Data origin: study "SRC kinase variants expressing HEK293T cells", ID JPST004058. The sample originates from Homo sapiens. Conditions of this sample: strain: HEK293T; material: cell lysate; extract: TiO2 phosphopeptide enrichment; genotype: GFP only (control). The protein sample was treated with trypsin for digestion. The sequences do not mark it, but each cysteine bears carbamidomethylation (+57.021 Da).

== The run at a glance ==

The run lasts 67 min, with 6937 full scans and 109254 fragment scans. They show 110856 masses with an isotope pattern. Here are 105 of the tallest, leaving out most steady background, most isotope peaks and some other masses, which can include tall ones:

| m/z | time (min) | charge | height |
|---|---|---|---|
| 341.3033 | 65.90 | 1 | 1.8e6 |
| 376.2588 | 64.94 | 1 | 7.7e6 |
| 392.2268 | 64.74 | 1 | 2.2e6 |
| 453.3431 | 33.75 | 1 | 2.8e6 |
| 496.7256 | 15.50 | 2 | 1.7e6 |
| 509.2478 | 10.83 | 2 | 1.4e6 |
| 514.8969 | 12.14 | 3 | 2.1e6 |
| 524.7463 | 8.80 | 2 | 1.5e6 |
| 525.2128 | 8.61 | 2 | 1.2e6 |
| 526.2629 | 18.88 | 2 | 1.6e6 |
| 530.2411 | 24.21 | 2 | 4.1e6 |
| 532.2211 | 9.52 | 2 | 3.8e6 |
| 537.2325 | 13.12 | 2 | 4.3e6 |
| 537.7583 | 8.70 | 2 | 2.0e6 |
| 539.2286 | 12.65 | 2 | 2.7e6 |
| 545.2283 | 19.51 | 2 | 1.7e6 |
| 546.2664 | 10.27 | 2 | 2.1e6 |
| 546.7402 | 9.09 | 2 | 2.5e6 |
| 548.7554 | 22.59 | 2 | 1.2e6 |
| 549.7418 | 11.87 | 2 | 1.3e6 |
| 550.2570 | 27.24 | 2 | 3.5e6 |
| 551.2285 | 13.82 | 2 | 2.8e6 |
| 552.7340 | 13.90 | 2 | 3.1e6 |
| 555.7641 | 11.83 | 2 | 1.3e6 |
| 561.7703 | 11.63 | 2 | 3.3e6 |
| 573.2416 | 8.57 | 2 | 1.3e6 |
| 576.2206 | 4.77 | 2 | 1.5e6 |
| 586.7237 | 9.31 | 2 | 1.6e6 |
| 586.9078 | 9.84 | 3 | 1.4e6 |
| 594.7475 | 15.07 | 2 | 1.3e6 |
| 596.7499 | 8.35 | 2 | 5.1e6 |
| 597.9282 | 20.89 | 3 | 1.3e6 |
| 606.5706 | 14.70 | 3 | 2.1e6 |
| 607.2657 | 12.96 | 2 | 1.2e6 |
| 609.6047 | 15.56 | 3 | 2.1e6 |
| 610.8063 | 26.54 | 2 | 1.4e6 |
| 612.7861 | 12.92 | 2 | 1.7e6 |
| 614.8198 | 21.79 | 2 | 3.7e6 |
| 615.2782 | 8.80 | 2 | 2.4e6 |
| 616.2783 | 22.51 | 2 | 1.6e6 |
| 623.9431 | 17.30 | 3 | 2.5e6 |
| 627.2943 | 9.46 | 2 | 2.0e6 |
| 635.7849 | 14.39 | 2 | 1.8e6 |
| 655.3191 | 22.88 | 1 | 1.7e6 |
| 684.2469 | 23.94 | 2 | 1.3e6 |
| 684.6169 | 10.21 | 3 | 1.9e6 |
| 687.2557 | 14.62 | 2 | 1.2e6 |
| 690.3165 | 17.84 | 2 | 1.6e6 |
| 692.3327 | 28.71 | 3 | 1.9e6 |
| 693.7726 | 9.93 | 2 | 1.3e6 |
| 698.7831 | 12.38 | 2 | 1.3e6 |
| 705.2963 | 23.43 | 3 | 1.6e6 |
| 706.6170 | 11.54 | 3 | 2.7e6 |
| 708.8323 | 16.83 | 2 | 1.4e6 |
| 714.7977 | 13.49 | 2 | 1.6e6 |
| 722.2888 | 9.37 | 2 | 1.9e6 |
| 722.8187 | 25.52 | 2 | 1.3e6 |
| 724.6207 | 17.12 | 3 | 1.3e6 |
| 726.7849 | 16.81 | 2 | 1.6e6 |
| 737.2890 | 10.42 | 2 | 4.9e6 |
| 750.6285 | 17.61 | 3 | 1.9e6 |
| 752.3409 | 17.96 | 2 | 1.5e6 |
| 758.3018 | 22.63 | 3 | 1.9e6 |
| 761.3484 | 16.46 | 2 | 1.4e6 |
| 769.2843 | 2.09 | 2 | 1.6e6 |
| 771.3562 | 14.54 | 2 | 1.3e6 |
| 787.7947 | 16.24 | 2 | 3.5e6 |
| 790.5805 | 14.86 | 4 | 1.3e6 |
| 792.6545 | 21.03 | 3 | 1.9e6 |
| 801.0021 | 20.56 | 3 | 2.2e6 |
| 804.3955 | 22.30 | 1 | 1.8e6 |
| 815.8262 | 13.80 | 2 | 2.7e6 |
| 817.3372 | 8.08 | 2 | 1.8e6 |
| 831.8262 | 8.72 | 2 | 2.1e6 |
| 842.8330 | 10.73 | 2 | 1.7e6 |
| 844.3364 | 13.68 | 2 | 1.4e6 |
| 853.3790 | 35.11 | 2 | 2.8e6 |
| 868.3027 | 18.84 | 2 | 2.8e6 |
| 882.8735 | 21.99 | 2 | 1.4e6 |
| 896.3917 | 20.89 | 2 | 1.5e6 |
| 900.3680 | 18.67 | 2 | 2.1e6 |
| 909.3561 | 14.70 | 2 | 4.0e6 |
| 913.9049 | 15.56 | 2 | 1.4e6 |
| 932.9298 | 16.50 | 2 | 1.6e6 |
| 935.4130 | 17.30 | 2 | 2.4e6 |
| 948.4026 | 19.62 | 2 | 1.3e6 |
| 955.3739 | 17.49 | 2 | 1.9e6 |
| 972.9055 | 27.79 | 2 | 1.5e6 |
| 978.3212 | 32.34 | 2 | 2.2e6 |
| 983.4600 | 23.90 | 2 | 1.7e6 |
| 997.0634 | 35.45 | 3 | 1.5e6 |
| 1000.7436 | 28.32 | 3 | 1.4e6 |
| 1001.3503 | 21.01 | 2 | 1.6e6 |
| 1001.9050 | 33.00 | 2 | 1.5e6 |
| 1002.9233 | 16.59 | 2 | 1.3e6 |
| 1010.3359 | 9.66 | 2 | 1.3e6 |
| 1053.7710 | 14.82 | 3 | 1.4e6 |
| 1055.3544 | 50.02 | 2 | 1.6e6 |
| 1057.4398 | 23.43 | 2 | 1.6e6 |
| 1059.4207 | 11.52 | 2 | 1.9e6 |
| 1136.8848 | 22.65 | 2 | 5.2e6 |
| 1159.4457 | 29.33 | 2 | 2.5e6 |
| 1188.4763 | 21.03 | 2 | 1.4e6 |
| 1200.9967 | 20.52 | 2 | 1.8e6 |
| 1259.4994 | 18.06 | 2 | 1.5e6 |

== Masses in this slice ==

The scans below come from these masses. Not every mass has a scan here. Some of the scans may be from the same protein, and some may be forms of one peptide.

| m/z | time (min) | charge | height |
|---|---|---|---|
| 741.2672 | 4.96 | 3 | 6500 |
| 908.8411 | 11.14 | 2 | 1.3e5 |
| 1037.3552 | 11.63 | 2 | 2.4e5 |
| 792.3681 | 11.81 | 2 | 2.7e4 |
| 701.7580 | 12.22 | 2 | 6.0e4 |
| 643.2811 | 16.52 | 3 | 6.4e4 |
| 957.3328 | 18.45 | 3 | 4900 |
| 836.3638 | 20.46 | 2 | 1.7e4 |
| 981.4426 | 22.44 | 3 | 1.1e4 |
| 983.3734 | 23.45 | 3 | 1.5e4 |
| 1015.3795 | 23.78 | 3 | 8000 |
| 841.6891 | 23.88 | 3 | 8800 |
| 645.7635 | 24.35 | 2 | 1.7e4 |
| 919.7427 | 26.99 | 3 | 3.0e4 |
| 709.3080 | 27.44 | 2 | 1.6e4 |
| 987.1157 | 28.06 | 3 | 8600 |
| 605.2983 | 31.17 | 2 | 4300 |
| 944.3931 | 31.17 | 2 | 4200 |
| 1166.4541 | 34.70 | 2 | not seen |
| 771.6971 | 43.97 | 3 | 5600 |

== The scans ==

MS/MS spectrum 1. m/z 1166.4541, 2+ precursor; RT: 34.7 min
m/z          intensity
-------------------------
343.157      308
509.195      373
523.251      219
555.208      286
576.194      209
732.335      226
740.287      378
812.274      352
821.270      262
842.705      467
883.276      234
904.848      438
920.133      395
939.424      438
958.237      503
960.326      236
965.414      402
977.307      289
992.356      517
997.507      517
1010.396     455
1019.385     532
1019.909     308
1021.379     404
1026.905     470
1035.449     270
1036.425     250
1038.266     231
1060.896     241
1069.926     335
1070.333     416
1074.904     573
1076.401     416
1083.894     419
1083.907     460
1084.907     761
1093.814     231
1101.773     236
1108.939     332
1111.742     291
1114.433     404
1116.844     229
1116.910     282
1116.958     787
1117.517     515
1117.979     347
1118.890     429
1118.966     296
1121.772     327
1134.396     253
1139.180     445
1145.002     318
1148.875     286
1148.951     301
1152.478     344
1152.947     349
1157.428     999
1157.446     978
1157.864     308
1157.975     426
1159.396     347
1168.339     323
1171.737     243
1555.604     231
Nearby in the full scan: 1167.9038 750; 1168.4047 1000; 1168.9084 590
Candidates, best first: unassigned

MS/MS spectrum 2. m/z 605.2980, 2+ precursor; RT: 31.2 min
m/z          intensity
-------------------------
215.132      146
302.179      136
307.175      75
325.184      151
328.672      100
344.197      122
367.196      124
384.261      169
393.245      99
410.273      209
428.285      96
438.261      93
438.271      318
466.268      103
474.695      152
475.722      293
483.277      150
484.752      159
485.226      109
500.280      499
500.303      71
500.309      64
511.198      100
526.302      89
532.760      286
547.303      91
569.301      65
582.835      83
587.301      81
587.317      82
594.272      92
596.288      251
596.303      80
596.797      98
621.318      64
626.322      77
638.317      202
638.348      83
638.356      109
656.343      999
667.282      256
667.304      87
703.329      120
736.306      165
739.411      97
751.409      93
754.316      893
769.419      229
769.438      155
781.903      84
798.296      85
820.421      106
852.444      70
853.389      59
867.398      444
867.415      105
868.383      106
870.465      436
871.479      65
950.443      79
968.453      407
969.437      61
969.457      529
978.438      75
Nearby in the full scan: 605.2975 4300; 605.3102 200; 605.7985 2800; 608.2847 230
Candidates, best first:
#1 GALTLSS[Phospho]PEVR (confident, 98%)
Protein: Exosome complex exonuclease RRP44 (DIS3, Q9Y2L1)
Peak annotations: 325.184: b4-H2O+ | 328.672: y6-H3PO4++ | 438.271: b5-H2O+ | 475.722: y8-H2O++ | 500.280: y4+ | 532.760: y9-NH3++ | 569.301: y5-H3PO4+ | 596.288: parent-H2O++ | 656.343: y6-H3PO4+ | 667.282: y5+ | 736.306: y6-H2O+ | 754.316: y6+ | 769.419: y7-H3PO4+ | 867.398: y7+ | 870.465: y8-H3PO4+ | 950.443: y8-H2O+ | 968.453: y8+

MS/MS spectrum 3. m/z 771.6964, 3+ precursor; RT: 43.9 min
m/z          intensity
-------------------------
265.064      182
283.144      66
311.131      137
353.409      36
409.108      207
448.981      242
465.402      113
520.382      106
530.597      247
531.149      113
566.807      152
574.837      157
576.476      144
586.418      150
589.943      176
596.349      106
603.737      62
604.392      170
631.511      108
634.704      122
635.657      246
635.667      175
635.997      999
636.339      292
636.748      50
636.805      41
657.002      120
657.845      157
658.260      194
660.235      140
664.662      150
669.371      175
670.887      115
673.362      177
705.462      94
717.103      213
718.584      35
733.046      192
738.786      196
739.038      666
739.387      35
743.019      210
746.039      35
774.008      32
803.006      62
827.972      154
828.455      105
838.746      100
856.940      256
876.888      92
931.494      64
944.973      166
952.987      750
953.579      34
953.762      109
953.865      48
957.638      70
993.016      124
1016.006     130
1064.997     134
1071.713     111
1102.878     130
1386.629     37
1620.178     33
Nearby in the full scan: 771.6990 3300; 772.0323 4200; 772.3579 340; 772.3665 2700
Candidates, best first:
#1 SPGS[Phospho]PPGPELPIETALDDRER (tentative, 60%)
Protein: Partitioning defective 3 homolog (PARD3, Q8TEW0), if the peptide is right
Peak annotations: 311.131: b4-H3PO4+ | 409.108: b4+ | 657.845: y11++ | 660.235: b7+ | 739.038: parent-H3PO4+++ | 952.987: y17++ | 1016.006: y19-H3PO4++ | 1064.997: y19++

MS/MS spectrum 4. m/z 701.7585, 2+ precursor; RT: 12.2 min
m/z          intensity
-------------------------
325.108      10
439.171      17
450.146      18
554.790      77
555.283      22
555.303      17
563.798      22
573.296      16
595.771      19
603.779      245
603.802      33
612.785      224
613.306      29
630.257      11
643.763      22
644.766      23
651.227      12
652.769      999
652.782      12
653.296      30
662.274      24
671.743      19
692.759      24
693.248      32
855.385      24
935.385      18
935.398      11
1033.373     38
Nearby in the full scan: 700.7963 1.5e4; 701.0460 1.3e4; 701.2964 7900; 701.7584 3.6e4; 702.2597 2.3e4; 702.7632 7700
Candidates, best first:
#1 S[Phospho]RGS[Phospho]PRYS[Phospho]PR (leaning, 75%)
Protein: Serine/arginine-rich splicing factor 1 (SRSF1, Q07955), if the peptide is right
Peak annotations: 439.171: y3+ | 450.146: b4-H3PO4+ | 652.769: parent-H3PO4++ | 692.759: parent-H2O++ | 693.248: parent-NH3++ | 855.385: y6+ | 1033.373: b8-H3PO4+

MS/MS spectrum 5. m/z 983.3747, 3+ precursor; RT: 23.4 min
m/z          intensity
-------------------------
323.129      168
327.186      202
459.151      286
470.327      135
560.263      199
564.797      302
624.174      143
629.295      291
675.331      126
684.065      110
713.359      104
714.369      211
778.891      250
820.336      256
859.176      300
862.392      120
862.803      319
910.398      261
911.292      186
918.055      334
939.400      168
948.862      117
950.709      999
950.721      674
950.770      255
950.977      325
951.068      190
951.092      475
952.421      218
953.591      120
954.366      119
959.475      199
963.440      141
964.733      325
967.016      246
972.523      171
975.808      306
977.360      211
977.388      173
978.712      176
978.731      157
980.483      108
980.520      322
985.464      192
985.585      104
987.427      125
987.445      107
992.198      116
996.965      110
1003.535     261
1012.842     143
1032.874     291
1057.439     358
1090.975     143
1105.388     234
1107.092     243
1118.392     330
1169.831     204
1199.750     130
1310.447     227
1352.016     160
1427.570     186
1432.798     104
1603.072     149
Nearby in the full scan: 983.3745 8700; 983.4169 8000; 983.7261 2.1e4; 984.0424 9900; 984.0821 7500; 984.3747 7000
Candidates, best first:
#1 DDSTHES[Phospho]LSQESES[Phospho]EEDGIHVDSQK (doubtful, 10%)
#2 DDSTHES[Phospho]LSQES[Phospho]ESEEDGIHVDSQK (doubtful, 10%)
#3 DDS[Phospho]THESLSQESES[Phospho]EEDGIHVDSQK (doubtful, 10%)
#4 DDS[Phospho]THES[Phospho]LSQESESEEDGIHVDSQK (doubtful, 10%)
These differ only in where the modification sits.
Protein: RNA polymerase II-associated protein 3 (RPAP3, Q9H6T3), if the peptide is right
Peak annotations, assuming the first: 713.359: y6+ | 820.336: y14++ | 911.292: b15++ | 948.862: y16++ | 950.709: parent-H3PO4+++ | 954.366: b9-H3PO4+ | 975.808: b16++ | 977.360: parent-H2O+++ | 980.483: y9-H2O+ | 1012.842: b18-H3PO4++ | 1118.392: b19++ | 1427.570: b13-H3PO4+

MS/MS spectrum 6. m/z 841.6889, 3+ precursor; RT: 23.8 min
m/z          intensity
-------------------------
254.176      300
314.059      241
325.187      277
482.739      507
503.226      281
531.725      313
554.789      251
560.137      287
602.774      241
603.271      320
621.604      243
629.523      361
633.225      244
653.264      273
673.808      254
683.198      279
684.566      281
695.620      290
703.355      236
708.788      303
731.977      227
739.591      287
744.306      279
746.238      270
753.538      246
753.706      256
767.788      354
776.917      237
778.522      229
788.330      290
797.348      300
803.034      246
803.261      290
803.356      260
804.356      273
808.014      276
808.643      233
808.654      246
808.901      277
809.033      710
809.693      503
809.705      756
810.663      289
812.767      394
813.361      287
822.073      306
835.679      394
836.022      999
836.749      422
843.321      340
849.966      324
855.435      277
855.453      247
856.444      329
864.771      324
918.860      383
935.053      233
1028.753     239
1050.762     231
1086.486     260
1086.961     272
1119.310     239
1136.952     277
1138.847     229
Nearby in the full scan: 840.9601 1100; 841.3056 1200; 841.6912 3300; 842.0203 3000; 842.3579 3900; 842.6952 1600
Candidates, best first: no peptide assigned

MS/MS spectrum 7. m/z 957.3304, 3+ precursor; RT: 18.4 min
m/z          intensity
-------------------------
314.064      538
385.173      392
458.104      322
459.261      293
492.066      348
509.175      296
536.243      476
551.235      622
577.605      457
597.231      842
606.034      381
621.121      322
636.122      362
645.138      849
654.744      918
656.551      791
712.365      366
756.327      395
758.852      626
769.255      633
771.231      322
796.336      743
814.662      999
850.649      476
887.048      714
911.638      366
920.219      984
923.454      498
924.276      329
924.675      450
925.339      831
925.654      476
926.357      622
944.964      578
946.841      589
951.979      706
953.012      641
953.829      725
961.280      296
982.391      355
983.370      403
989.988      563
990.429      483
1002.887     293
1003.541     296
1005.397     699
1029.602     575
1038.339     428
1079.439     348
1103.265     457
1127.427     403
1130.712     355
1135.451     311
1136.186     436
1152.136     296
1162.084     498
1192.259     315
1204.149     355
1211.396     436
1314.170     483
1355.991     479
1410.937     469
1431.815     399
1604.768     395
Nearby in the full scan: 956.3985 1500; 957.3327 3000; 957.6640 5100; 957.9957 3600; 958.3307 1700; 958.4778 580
Candidates, best first:
#1 RYESYGMHS[Phospho]DDDANS[Phospho]DASSACSER (tentative, 60%)
#2 RYES[Phospho]YGMHS[Phospho]DDDANSDASSACSER (doubtful, 5%)
#3 RYESY[Phospho]GMHS[Phospho]DDDANSDASSACSER (doubtful, 5%)
These differ only in where the modification sits.
Protein: CLIP-associating protein 2 (CLASP2, O75122), if the peptide is right
Peak annotations, assuming the first: 536.243: b4+ | 551.235: y4+ | 756.327: b6+ | 796.336: y7+ | 924.675: parent-H3PO4+++ | 982.391: y9+ | 1211.396: y21++

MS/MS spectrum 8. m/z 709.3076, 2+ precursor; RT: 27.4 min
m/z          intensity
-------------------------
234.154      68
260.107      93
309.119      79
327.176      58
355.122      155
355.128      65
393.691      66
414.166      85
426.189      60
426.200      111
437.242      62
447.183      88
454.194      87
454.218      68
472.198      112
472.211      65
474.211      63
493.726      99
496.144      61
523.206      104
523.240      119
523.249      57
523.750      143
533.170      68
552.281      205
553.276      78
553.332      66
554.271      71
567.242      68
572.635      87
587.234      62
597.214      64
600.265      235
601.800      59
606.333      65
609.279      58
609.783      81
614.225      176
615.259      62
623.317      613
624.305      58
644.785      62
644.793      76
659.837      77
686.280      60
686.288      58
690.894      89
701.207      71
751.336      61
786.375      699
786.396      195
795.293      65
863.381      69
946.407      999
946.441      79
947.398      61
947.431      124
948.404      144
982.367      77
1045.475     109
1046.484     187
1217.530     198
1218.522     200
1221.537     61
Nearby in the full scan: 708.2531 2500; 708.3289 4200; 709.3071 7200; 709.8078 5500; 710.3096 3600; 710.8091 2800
Candidates, best first:
#1 EAGDVCYADVYR (confident, 99%)
Protein: Serine/arginine-rich splicing factor 1 (SRSF1, Q07955)
Peak annotations: 260.107: internal-VC | 355.128: b4-H2O+ | 393.691: y6++ | 437.242: y3+ | 454.194: b5-H2O+ | 472.198: b5+ | 523.240: y8++ | 552.281: y4+ | 600.265: y10-H2O++ | 614.225: b6-H2O+ | 623.317: y5+ | 644.785: y11++ | 786.375: y6+ | 795.293: b7+ | 946.407: y7+ | 1045.475: y8+ | 1217.530: y10+ | 1218.522: y10+ isotope

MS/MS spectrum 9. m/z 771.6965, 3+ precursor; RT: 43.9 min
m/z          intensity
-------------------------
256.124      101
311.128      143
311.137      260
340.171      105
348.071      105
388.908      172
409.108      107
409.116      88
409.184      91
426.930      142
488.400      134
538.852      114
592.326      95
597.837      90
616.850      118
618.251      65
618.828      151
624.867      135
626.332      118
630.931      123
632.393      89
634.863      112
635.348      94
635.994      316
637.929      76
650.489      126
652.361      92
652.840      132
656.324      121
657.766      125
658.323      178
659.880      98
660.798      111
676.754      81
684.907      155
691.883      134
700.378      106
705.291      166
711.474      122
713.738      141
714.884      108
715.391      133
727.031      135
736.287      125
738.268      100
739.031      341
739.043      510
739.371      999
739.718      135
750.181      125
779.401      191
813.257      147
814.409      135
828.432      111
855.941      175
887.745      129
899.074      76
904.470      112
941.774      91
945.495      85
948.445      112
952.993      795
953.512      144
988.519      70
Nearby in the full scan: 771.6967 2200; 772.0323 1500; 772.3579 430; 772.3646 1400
Candidates, best first:
#1 S[Phospho]PGSPPGPELPIETALDDRER (tentative, 45%)
#2 SPGS[Phospho]PPGPELPIETALDDRER (doubtful, 15%)
These differ only in where the modification sits.
Protein: Partitioning defective 3 homolog (PARD3, Q8TEW0), if the peptide is right
Peak annotations, assuming the first: 311.137: b4-H3PO4+ | 409.116: b4+ | 739.043: parent-H3PO4+++ | 739.371: parent-H3PO4+++ isotope | 855.941: y15++ | 904.470: y16++ | 952.993: y17++

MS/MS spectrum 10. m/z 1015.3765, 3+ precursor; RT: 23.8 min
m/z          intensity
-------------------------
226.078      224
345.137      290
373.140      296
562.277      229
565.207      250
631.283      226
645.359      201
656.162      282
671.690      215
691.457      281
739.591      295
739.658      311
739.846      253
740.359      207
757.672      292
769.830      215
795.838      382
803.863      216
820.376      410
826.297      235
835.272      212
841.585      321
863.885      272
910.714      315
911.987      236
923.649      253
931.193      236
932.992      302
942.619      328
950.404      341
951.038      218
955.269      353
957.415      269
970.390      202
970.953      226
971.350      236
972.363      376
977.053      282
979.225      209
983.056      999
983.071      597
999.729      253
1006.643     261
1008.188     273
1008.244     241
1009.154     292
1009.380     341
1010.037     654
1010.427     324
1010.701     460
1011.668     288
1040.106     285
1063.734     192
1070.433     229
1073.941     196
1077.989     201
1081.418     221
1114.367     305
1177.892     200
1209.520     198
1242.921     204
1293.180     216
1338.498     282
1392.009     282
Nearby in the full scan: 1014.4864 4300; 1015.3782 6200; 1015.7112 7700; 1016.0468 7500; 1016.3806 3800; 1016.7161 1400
Candidates, best first:
#1 NEETS[Phospho]EES[Phospho]QEDEKQDTWEQQQMR (doubtful, 20%)
#2 NEETS[Phospho]EESQEDEKQDT[Phospho]WEQQQMR (doubtful, 10%)
#3 NEET[Phospho]SEES[Phospho]QEDEKQDTWEQQQMR (doubtful, 10%)
#4 NEET[Phospho]S[Phospho]EESQEDEKQDTWEQQQMR (doubtful, 5%)
These differ only in where the modification sits.
Protein: Intron Large complex component GCFC2 (GCFC2, P16383), if the peptide is right
Peak annotations, assuming the first: 226.078: b2-H2O+ | 345.137: a3+ | 373.140: b3+ | 562.277: y4+ | 803.863: y12++ | 971.350: b16-H3PO4++ | 1009.380: parent-H2O+++ | 1177.892: b18++ | 1392.009: y21-H2O++

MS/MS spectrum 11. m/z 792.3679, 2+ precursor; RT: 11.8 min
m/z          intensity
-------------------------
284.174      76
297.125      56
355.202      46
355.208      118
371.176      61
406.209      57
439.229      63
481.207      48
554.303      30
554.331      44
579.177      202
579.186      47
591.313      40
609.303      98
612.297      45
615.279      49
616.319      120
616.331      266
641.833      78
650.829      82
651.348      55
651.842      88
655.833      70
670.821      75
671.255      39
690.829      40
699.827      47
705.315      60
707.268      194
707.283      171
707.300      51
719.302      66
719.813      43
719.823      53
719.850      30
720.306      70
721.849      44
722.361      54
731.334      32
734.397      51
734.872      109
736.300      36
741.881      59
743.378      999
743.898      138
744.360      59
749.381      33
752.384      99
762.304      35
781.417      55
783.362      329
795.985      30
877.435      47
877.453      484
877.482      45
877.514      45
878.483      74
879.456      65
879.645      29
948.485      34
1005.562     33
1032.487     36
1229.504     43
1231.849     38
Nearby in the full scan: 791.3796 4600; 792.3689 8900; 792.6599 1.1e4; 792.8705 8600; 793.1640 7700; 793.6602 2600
Candidates, best first:
#1 ANS[Phospho]PEKPPEAGAAHK (confident, 99%)
Protein: Leucine-rich repeat and WD repeat-containing protein 1 (LRWD1, Q9UFC0)
Peak annotations: 284.174: y2+ | 355.208: y3+ | 439.229: y9++ | 481.207: b5-H3PO4+ | 554.303: y6+ | 579.177: b5+ | 609.303: b6-H3PO4+ | 616.331: y12++ | 650.829: y13-H3PO4++ | 690.829: y13-H2O++ | 699.827: y13++ | 707.283: b6+ | 719.302: b14++ | 743.378: parent-H3PO4++ | 783.362: parent-H2O++ | 877.453: y9+ | 1005.562: y10+ | 1229.504: b12+

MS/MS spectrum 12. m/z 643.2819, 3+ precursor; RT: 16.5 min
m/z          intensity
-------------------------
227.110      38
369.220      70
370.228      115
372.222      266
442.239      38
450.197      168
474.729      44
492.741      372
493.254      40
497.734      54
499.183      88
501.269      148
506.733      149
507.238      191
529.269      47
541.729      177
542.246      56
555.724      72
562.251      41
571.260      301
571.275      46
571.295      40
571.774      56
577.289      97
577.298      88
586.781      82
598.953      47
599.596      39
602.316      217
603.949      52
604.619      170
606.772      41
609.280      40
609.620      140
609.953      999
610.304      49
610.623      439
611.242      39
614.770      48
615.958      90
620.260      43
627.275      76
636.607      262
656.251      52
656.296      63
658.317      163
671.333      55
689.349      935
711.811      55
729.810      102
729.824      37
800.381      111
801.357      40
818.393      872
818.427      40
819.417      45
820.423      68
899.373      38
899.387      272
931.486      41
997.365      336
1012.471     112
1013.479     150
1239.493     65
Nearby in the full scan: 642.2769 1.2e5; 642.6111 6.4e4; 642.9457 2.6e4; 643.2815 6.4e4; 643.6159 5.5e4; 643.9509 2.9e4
Candidates, best first:
#1 SRPTSEGS[Phospho]DIESTEPQK (confident, 98%)
Protein: La-related protein 7 (LARP7, Q4G0J3)
Peak annotations: 227.110: b2-NH3+ | 372.222: y3+ | 442.239: b4+ | 450.197: b9-H3PO4++ | 499.183: b9++ | 501.269: y4+ | 506.733: b10-H3PO4++ | 529.269: b5+ | 555.724: b10++ | 571.260: b11-H3PO4++ | 586.781: y11-H3PO4++ | 602.316: y5+ | 610.623: parent-H3PO4+++ | 611.242: b11-H2O++ | 614.770: b12-H3PO4++ | 620.260: b11++ | 658.317: b6+ | 671.333: y6-H2O+ | 689.349: y6+ | 729.824: b14-H3PO4++ | 800.381: y7-H2O+ | 801.357: y7-NH3+ | 818.393: y7+ | 899.387: b9-H3PO4+ | 931.486: y8+ | 997.365: b9+ | 1012.471: b10-H3PO4+ | 1239.493: b11+

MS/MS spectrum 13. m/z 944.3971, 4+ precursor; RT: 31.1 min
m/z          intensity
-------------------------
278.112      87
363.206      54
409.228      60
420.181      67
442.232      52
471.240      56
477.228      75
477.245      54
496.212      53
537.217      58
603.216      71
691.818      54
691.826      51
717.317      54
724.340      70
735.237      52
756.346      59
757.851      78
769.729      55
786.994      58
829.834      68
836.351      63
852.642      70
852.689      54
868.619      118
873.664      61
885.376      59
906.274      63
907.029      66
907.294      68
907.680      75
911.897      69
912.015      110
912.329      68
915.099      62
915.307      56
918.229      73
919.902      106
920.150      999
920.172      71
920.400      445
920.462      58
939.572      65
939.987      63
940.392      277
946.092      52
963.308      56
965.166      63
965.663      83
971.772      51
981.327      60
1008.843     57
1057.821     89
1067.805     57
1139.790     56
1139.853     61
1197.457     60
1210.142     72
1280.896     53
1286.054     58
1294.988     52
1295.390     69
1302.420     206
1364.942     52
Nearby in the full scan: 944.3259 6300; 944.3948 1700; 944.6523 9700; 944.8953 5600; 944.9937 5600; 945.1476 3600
Candidates, best first:
#1 ILDELDKDDSTHESLS[Phospho]QES[Phospho]ESEEDGIHVDSQK (doubtful, 10%)
#2 ILDELDKDDSTHESLSQES[Phospho]ES[Phospho]EEDGIHVDSQK (doubtful, 10%)
#3 ILDELDKDDSTHESLS[Phospho]QESES[Phospho]EEDGIHVDSQK (doubtful, 10%)
#4 ILDELDKDDSTHES[Phospho]LS[Phospho]QESESEEDGIHVDSQK (doubtful, 5%)
These differ only in where the modification sits.
Protein: RNA polymerase II-associated protein 3 (RPAP3, Q9H6T3), if the peptide is right
Peak annotations, assuming the first: 442.232: y8++ | 471.240: b4+ | 477.228: y4+ | 691.826: b12++ | 756.346: b13++ | 919.902: parent-H3PO4++++ | 1210.142: b31+++

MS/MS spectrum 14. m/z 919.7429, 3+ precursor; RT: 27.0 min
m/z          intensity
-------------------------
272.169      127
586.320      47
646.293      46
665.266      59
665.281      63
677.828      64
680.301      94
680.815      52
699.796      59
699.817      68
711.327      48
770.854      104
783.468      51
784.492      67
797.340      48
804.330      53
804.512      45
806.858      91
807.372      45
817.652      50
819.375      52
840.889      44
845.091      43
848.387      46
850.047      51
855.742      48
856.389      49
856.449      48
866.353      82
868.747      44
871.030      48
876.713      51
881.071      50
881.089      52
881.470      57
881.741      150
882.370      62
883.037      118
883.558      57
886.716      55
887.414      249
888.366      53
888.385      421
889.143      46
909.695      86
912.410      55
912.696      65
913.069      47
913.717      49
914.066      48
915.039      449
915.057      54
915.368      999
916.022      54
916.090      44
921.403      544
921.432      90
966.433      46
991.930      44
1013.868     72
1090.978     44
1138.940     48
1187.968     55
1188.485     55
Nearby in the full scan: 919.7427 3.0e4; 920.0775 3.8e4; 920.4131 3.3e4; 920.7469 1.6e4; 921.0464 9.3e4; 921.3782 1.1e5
Candidates, best first:
#1 T[Phospho]DSQSVRHSPIAPSS[Phospho]PS[Phospho]PQVLAQK (doubtful, 10%)
#2 TDSQSVRHS[Phospho]PIAPSS[Phospho]PS[Phospho]PQVLAQK (doubtful, 10%)
#3 TDSQSVRHS[Phospho]PIAPS[Phospho]SPS[Phospho]PQVLAQK (doubtful, 5%)
#4 T[Phospho]DSQSVRHSPIAPS[Phospho]SPS[Phospho]PQVLAQK (doubtful, 5%)
These differ only in where the modification sits.
Protein: Inner centromere protein (INCENP, Q9NQS7), if the peptide is right
Peak annotations, assuming the first: 680.301: b12++ | 699.817: y12++ | 783.468: y7+ | 806.858: b15-H3PO4++ | 914.066: parent-NH3+++

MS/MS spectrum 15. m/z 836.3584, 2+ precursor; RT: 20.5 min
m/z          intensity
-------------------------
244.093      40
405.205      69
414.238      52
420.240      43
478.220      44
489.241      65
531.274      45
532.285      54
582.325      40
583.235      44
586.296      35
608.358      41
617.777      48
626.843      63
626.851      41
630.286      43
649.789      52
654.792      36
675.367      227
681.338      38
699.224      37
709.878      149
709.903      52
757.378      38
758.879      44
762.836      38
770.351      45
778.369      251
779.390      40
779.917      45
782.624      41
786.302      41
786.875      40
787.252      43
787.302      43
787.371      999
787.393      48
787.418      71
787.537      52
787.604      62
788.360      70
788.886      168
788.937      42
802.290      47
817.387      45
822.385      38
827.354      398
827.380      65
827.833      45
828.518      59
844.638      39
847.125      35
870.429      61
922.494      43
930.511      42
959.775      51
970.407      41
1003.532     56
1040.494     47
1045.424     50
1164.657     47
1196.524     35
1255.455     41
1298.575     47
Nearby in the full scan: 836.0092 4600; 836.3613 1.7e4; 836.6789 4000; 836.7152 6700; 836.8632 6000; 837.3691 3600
Candidates, best first:
#1 ENRDIEIS[Phospho]TEEEK (leaning, 75%)
#2 ENRDIEIST[Phospho]EEEK (doubtful, 25%)
These differ only in where the modification sits.
Protein: La-related protein 7 (LARP7, Q4G0J3)
Peak annotations, assuming the first: 244.093: b2+ | 405.205: y3+ | 649.789: b11-H3PO4++ | 762.836: y12-H2O++ | 787.371: parent-H3PO4++ | 802.290: y6+ | 817.387: y7-H3PO4+ | 827.354: parent-H2O++ | 827.833: parent-NH3++ | 870.429: b7+ | 1040.494: b9-H3PO4+ | 1298.575: b11-H3PO4+

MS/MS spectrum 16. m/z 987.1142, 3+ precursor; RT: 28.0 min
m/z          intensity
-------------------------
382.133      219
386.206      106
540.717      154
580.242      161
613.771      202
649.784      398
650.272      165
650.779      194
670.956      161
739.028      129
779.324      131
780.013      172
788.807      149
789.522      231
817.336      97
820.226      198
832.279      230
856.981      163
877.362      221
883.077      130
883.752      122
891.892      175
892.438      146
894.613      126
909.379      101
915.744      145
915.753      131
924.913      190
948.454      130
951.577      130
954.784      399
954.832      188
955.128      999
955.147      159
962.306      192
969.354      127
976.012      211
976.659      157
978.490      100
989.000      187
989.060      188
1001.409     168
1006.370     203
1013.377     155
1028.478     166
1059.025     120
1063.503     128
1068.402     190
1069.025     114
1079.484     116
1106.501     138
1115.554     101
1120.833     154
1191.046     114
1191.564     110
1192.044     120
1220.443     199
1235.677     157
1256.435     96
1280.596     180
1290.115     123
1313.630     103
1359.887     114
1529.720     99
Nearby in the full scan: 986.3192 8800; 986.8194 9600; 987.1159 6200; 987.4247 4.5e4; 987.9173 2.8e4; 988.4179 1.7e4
Candidates, best first:
#1 TLS[Phospho]PTPASATAPTSQGIPTSDEEST[Phospho]PKK (doubtful, 10%)
#2 TLSPT[Phospho]PASATAPTSQGIPTSDEEST[Phospho]PKK (doubtful, 10%)
#3 TLS[Phospho]PTPASATAPTSQGIPTSDEES[Phospho]TPKK (doubtful, 10%)
#4 TLSPT[Phospho]PASATAPTSQGIPTSDEES[Phospho]TPKK (doubtful, 5%)
These differ only in where the modification sits.
Protein: Inner centromere protein (INCENP, Q9NQS7), if the peptide is right
Peak annotations, assuming the first: 382.133: b3+ | 580.242: b5+ | 649.784: y11++ | 817.336: b8-H2O+ | 892.438: y17-H3PO4++ | 978.490: y19-H3PO4++ | 1106.501: y21++ | 1280.596: y25-H2O++

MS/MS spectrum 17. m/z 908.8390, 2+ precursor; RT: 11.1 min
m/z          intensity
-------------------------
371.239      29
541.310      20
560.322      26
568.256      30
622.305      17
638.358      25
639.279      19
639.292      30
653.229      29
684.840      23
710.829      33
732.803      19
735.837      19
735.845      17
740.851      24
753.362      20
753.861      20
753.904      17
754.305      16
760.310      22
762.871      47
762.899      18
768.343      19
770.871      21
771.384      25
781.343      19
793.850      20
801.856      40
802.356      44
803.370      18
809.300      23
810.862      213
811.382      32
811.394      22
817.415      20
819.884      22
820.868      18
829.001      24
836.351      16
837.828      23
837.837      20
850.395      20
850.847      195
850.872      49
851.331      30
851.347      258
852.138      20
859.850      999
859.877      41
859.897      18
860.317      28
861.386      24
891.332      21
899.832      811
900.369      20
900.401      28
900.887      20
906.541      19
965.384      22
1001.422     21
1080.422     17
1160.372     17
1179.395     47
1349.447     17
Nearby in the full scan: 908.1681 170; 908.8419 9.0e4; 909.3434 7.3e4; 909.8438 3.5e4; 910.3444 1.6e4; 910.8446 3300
Candidates, best first:
#1 EAS[Phospho]RES[Phospho]SRDTS[Phospho]PVR (doubtful, 30%)
#2 EAS[Phospho]RESS[Phospho]RDTS[Phospho]PVR (doubtful, 25%)
These differ only in where the modification sits.
Protein: CLIP-associating protein 2 (CLASP2, O75122), if the peptide is right
Peak annotations, assuming the first: 371.239: y3+ | 541.310: y5-H3PO4+ | 639.292: y5+ | 653.229: b5+ | 754.305: y6+ | 859.850: parent-H3PO4++ | 899.832: parent-H2O++ | 965.384: b8-H3PO4+ | 1080.422: b9-H3PO4+ | 1160.372: b9-H2O+

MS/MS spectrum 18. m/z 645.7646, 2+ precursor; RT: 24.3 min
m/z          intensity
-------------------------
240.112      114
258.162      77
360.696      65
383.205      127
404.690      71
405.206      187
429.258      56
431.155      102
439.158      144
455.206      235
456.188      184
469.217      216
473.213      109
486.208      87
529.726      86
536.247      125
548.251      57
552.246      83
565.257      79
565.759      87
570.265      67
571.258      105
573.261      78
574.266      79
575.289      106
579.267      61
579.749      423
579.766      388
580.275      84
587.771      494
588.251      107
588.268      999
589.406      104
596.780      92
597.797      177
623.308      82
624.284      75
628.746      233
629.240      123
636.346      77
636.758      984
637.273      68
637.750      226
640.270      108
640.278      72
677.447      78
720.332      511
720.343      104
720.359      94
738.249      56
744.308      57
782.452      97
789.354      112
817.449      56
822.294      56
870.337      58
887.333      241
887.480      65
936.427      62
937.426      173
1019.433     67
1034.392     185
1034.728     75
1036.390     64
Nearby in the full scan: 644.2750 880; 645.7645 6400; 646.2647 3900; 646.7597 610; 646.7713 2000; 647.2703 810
Candidates, best first:
#1 QQFS[Phospho]PSMTER (confident, 99%)
Protein: E3 ubiquitin-protein ligase DTX3L (DTX3L, Q8TDB6)
Peak annotations: 405.206: y3+ | 473.213: b4-H3PO4+ | 536.247: y4+ | 570.265: b5-H3PO4+ | 596.780: parent-H3PO4++ | 636.758: parent-H2O++ | 720.332: y6+ | 738.249: b6-NH3+ | 789.354: y7-H3PO4+ | 887.333: y7+ | 936.427: y8-H3PO4+ | 1034.392: y8+

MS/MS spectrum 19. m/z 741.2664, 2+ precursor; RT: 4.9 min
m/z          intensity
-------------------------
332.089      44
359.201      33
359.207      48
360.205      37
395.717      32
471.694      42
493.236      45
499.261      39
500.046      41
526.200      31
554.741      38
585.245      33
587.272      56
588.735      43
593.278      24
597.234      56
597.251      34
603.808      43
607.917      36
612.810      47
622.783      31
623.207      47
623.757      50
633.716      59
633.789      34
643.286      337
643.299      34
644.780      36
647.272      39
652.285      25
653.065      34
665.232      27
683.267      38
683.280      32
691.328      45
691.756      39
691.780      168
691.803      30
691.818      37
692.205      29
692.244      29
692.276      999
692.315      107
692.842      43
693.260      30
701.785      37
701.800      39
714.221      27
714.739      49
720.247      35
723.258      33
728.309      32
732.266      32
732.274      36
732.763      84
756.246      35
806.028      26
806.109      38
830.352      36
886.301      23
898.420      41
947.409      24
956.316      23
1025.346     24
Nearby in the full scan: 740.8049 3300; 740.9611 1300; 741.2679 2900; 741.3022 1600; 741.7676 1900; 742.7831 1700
Candidates, best first:
#1 SQGCS[Phospho]REAS[Phospho]PSR (leaning, 65%)
#2 S[Phospho]QGCSREAS[Phospho]PSR (doubtful, 25%)
These differ only in where the modification sits.
Protein: CLIP-associating protein 2 (CLASP2, O75122)
Peak annotations, assuming the first: 359.201: y3+ | 499.261: y5-H3PO4+ | 526.200: y4+ | 597.234: y5+ | 633.716: y10++ | 692.276: parent-H3PO4++ | 756.246: b6+ | 956.316: b8+ | 1025.346: b9-H3PO4+

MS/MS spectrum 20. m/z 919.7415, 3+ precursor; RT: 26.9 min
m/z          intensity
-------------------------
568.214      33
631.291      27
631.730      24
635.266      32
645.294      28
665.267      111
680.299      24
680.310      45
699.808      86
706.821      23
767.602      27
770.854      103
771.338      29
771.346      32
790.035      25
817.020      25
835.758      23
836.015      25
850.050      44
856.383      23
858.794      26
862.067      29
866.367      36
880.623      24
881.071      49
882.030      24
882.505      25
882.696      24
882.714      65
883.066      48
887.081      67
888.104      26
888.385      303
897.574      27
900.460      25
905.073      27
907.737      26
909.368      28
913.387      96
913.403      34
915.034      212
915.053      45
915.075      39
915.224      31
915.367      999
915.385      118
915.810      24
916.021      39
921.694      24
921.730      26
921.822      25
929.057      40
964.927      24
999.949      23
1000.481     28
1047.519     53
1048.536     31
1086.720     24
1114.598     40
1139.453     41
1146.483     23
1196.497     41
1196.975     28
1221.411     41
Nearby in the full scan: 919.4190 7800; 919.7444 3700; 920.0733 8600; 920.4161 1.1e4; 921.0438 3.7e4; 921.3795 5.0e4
Candidates, best first: no peptide assigned

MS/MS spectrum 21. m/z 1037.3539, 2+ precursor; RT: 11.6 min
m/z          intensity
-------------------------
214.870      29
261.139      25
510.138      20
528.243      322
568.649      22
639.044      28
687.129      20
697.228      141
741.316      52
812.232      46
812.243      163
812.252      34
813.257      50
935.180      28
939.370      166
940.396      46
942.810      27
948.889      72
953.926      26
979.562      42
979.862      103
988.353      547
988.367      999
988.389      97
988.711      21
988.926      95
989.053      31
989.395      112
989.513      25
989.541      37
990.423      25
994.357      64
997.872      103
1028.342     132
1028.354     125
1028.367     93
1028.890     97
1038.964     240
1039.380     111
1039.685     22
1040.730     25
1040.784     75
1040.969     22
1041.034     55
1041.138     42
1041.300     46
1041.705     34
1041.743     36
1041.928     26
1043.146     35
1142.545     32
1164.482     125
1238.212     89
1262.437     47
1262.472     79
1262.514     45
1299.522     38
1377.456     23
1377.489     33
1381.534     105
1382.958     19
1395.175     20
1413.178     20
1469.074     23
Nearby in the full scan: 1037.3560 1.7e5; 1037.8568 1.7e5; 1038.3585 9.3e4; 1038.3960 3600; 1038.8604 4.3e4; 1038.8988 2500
Candidates, best first:
#1 RES[Phospho]EDDPES[Phospho]EPDDHEK (tentative, 60%)
Protein: Intron Large complex component GCFC2 (GCFC2, P16383), if the peptide is right
Peak annotations: 528.243: y4+ | 697.228: b5+ | 812.243: b6+ | 988.367: parent-H3PO4++ | 1028.342: parent-H2O++ | 1164.482: y10-H3PO4+ | 1262.472: y10+ | 1377.489: y11+

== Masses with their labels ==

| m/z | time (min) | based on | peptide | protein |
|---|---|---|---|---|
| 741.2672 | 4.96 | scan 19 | SQGCS[Phospho]REAS[Phospho]PSR (site uncertain) | CLASP2 |
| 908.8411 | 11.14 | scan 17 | EAS[Phospho]RES[Phospho]SRDTS[Phospho]PVR (only a guess) | CLASP2, if the peptide is right |
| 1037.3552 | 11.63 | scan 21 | RES[Phospho]EDDPES[Phospho]EPDDHEK (uncertain) | GCFC2, if the peptide is right |
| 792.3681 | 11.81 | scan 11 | ANS[Phospho]PEKPPEAGAAHK | LRWD1 |
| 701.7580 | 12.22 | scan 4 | S[Phospho]RGS[Phospho]PRYS[Phospho]PR (uncertain) | SRSF1, if the peptide is right |
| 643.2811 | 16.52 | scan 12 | SRPTSEGS[Phospho]DIESTEPQK | LARP7 |
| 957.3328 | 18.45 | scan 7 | RYESYGMHS[Phospho]DDDANS[Phospho]DASSACSER (uncertain) | CLASP2, if the peptide is right |
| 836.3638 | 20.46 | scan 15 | ENRDIEIS[Phospho]TEEEK (site uncertain) | LARP7 |
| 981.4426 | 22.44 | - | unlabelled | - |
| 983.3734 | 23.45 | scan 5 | DDSTHES[Phospho]LSQESES[Phospho]EEDGIHVDSQK (only a guess) | RPAP3, if the peptide is right |
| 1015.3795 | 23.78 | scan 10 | NEETS[Phospho]EES[Phospho]QEDEKQDTWEQQQMR (only a guess) | GCFC2, if the peptide is right |
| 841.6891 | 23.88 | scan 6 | unlabelled | - |
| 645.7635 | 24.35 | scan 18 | QQFS[Phospho]PSMTER | DTX3L |
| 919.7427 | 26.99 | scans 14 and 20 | T[Phospho]DSQSVRHSPIAPSS[Phospho]PS[Phospho]PQVLAQK (only a guess) | INCENP, if the peptide is right |
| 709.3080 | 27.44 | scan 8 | EAGDVCYADVYR | SRSF1 |
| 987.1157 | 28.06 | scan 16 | TLS[Phospho]PTPASATAPTSQGIPTSDEEST[Phospho]PKK (only a guess) | INCENP, if the peptide is right |
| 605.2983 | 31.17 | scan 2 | GALTLSS[Phospho]PEVR | DIS3 |
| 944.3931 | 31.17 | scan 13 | ILDELDKDDSTHESLS[Phospho]QES[Phospho]ESEEDGIHVDSQK (only a guess) | RPAP3, if the peptide is right |
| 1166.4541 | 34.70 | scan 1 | unlabelled | - |
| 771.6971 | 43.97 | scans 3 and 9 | SPGS[Phospho]PPGPELPIETALDDRER (uncertain) | PARD3, if the peptide is right |

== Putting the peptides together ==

- Scans 12 and 15: 2 peptides of La-related protein 7 (LARP7, Q4G0J3). These scans cover residues 254-270 and 330-342 of its 582 residues.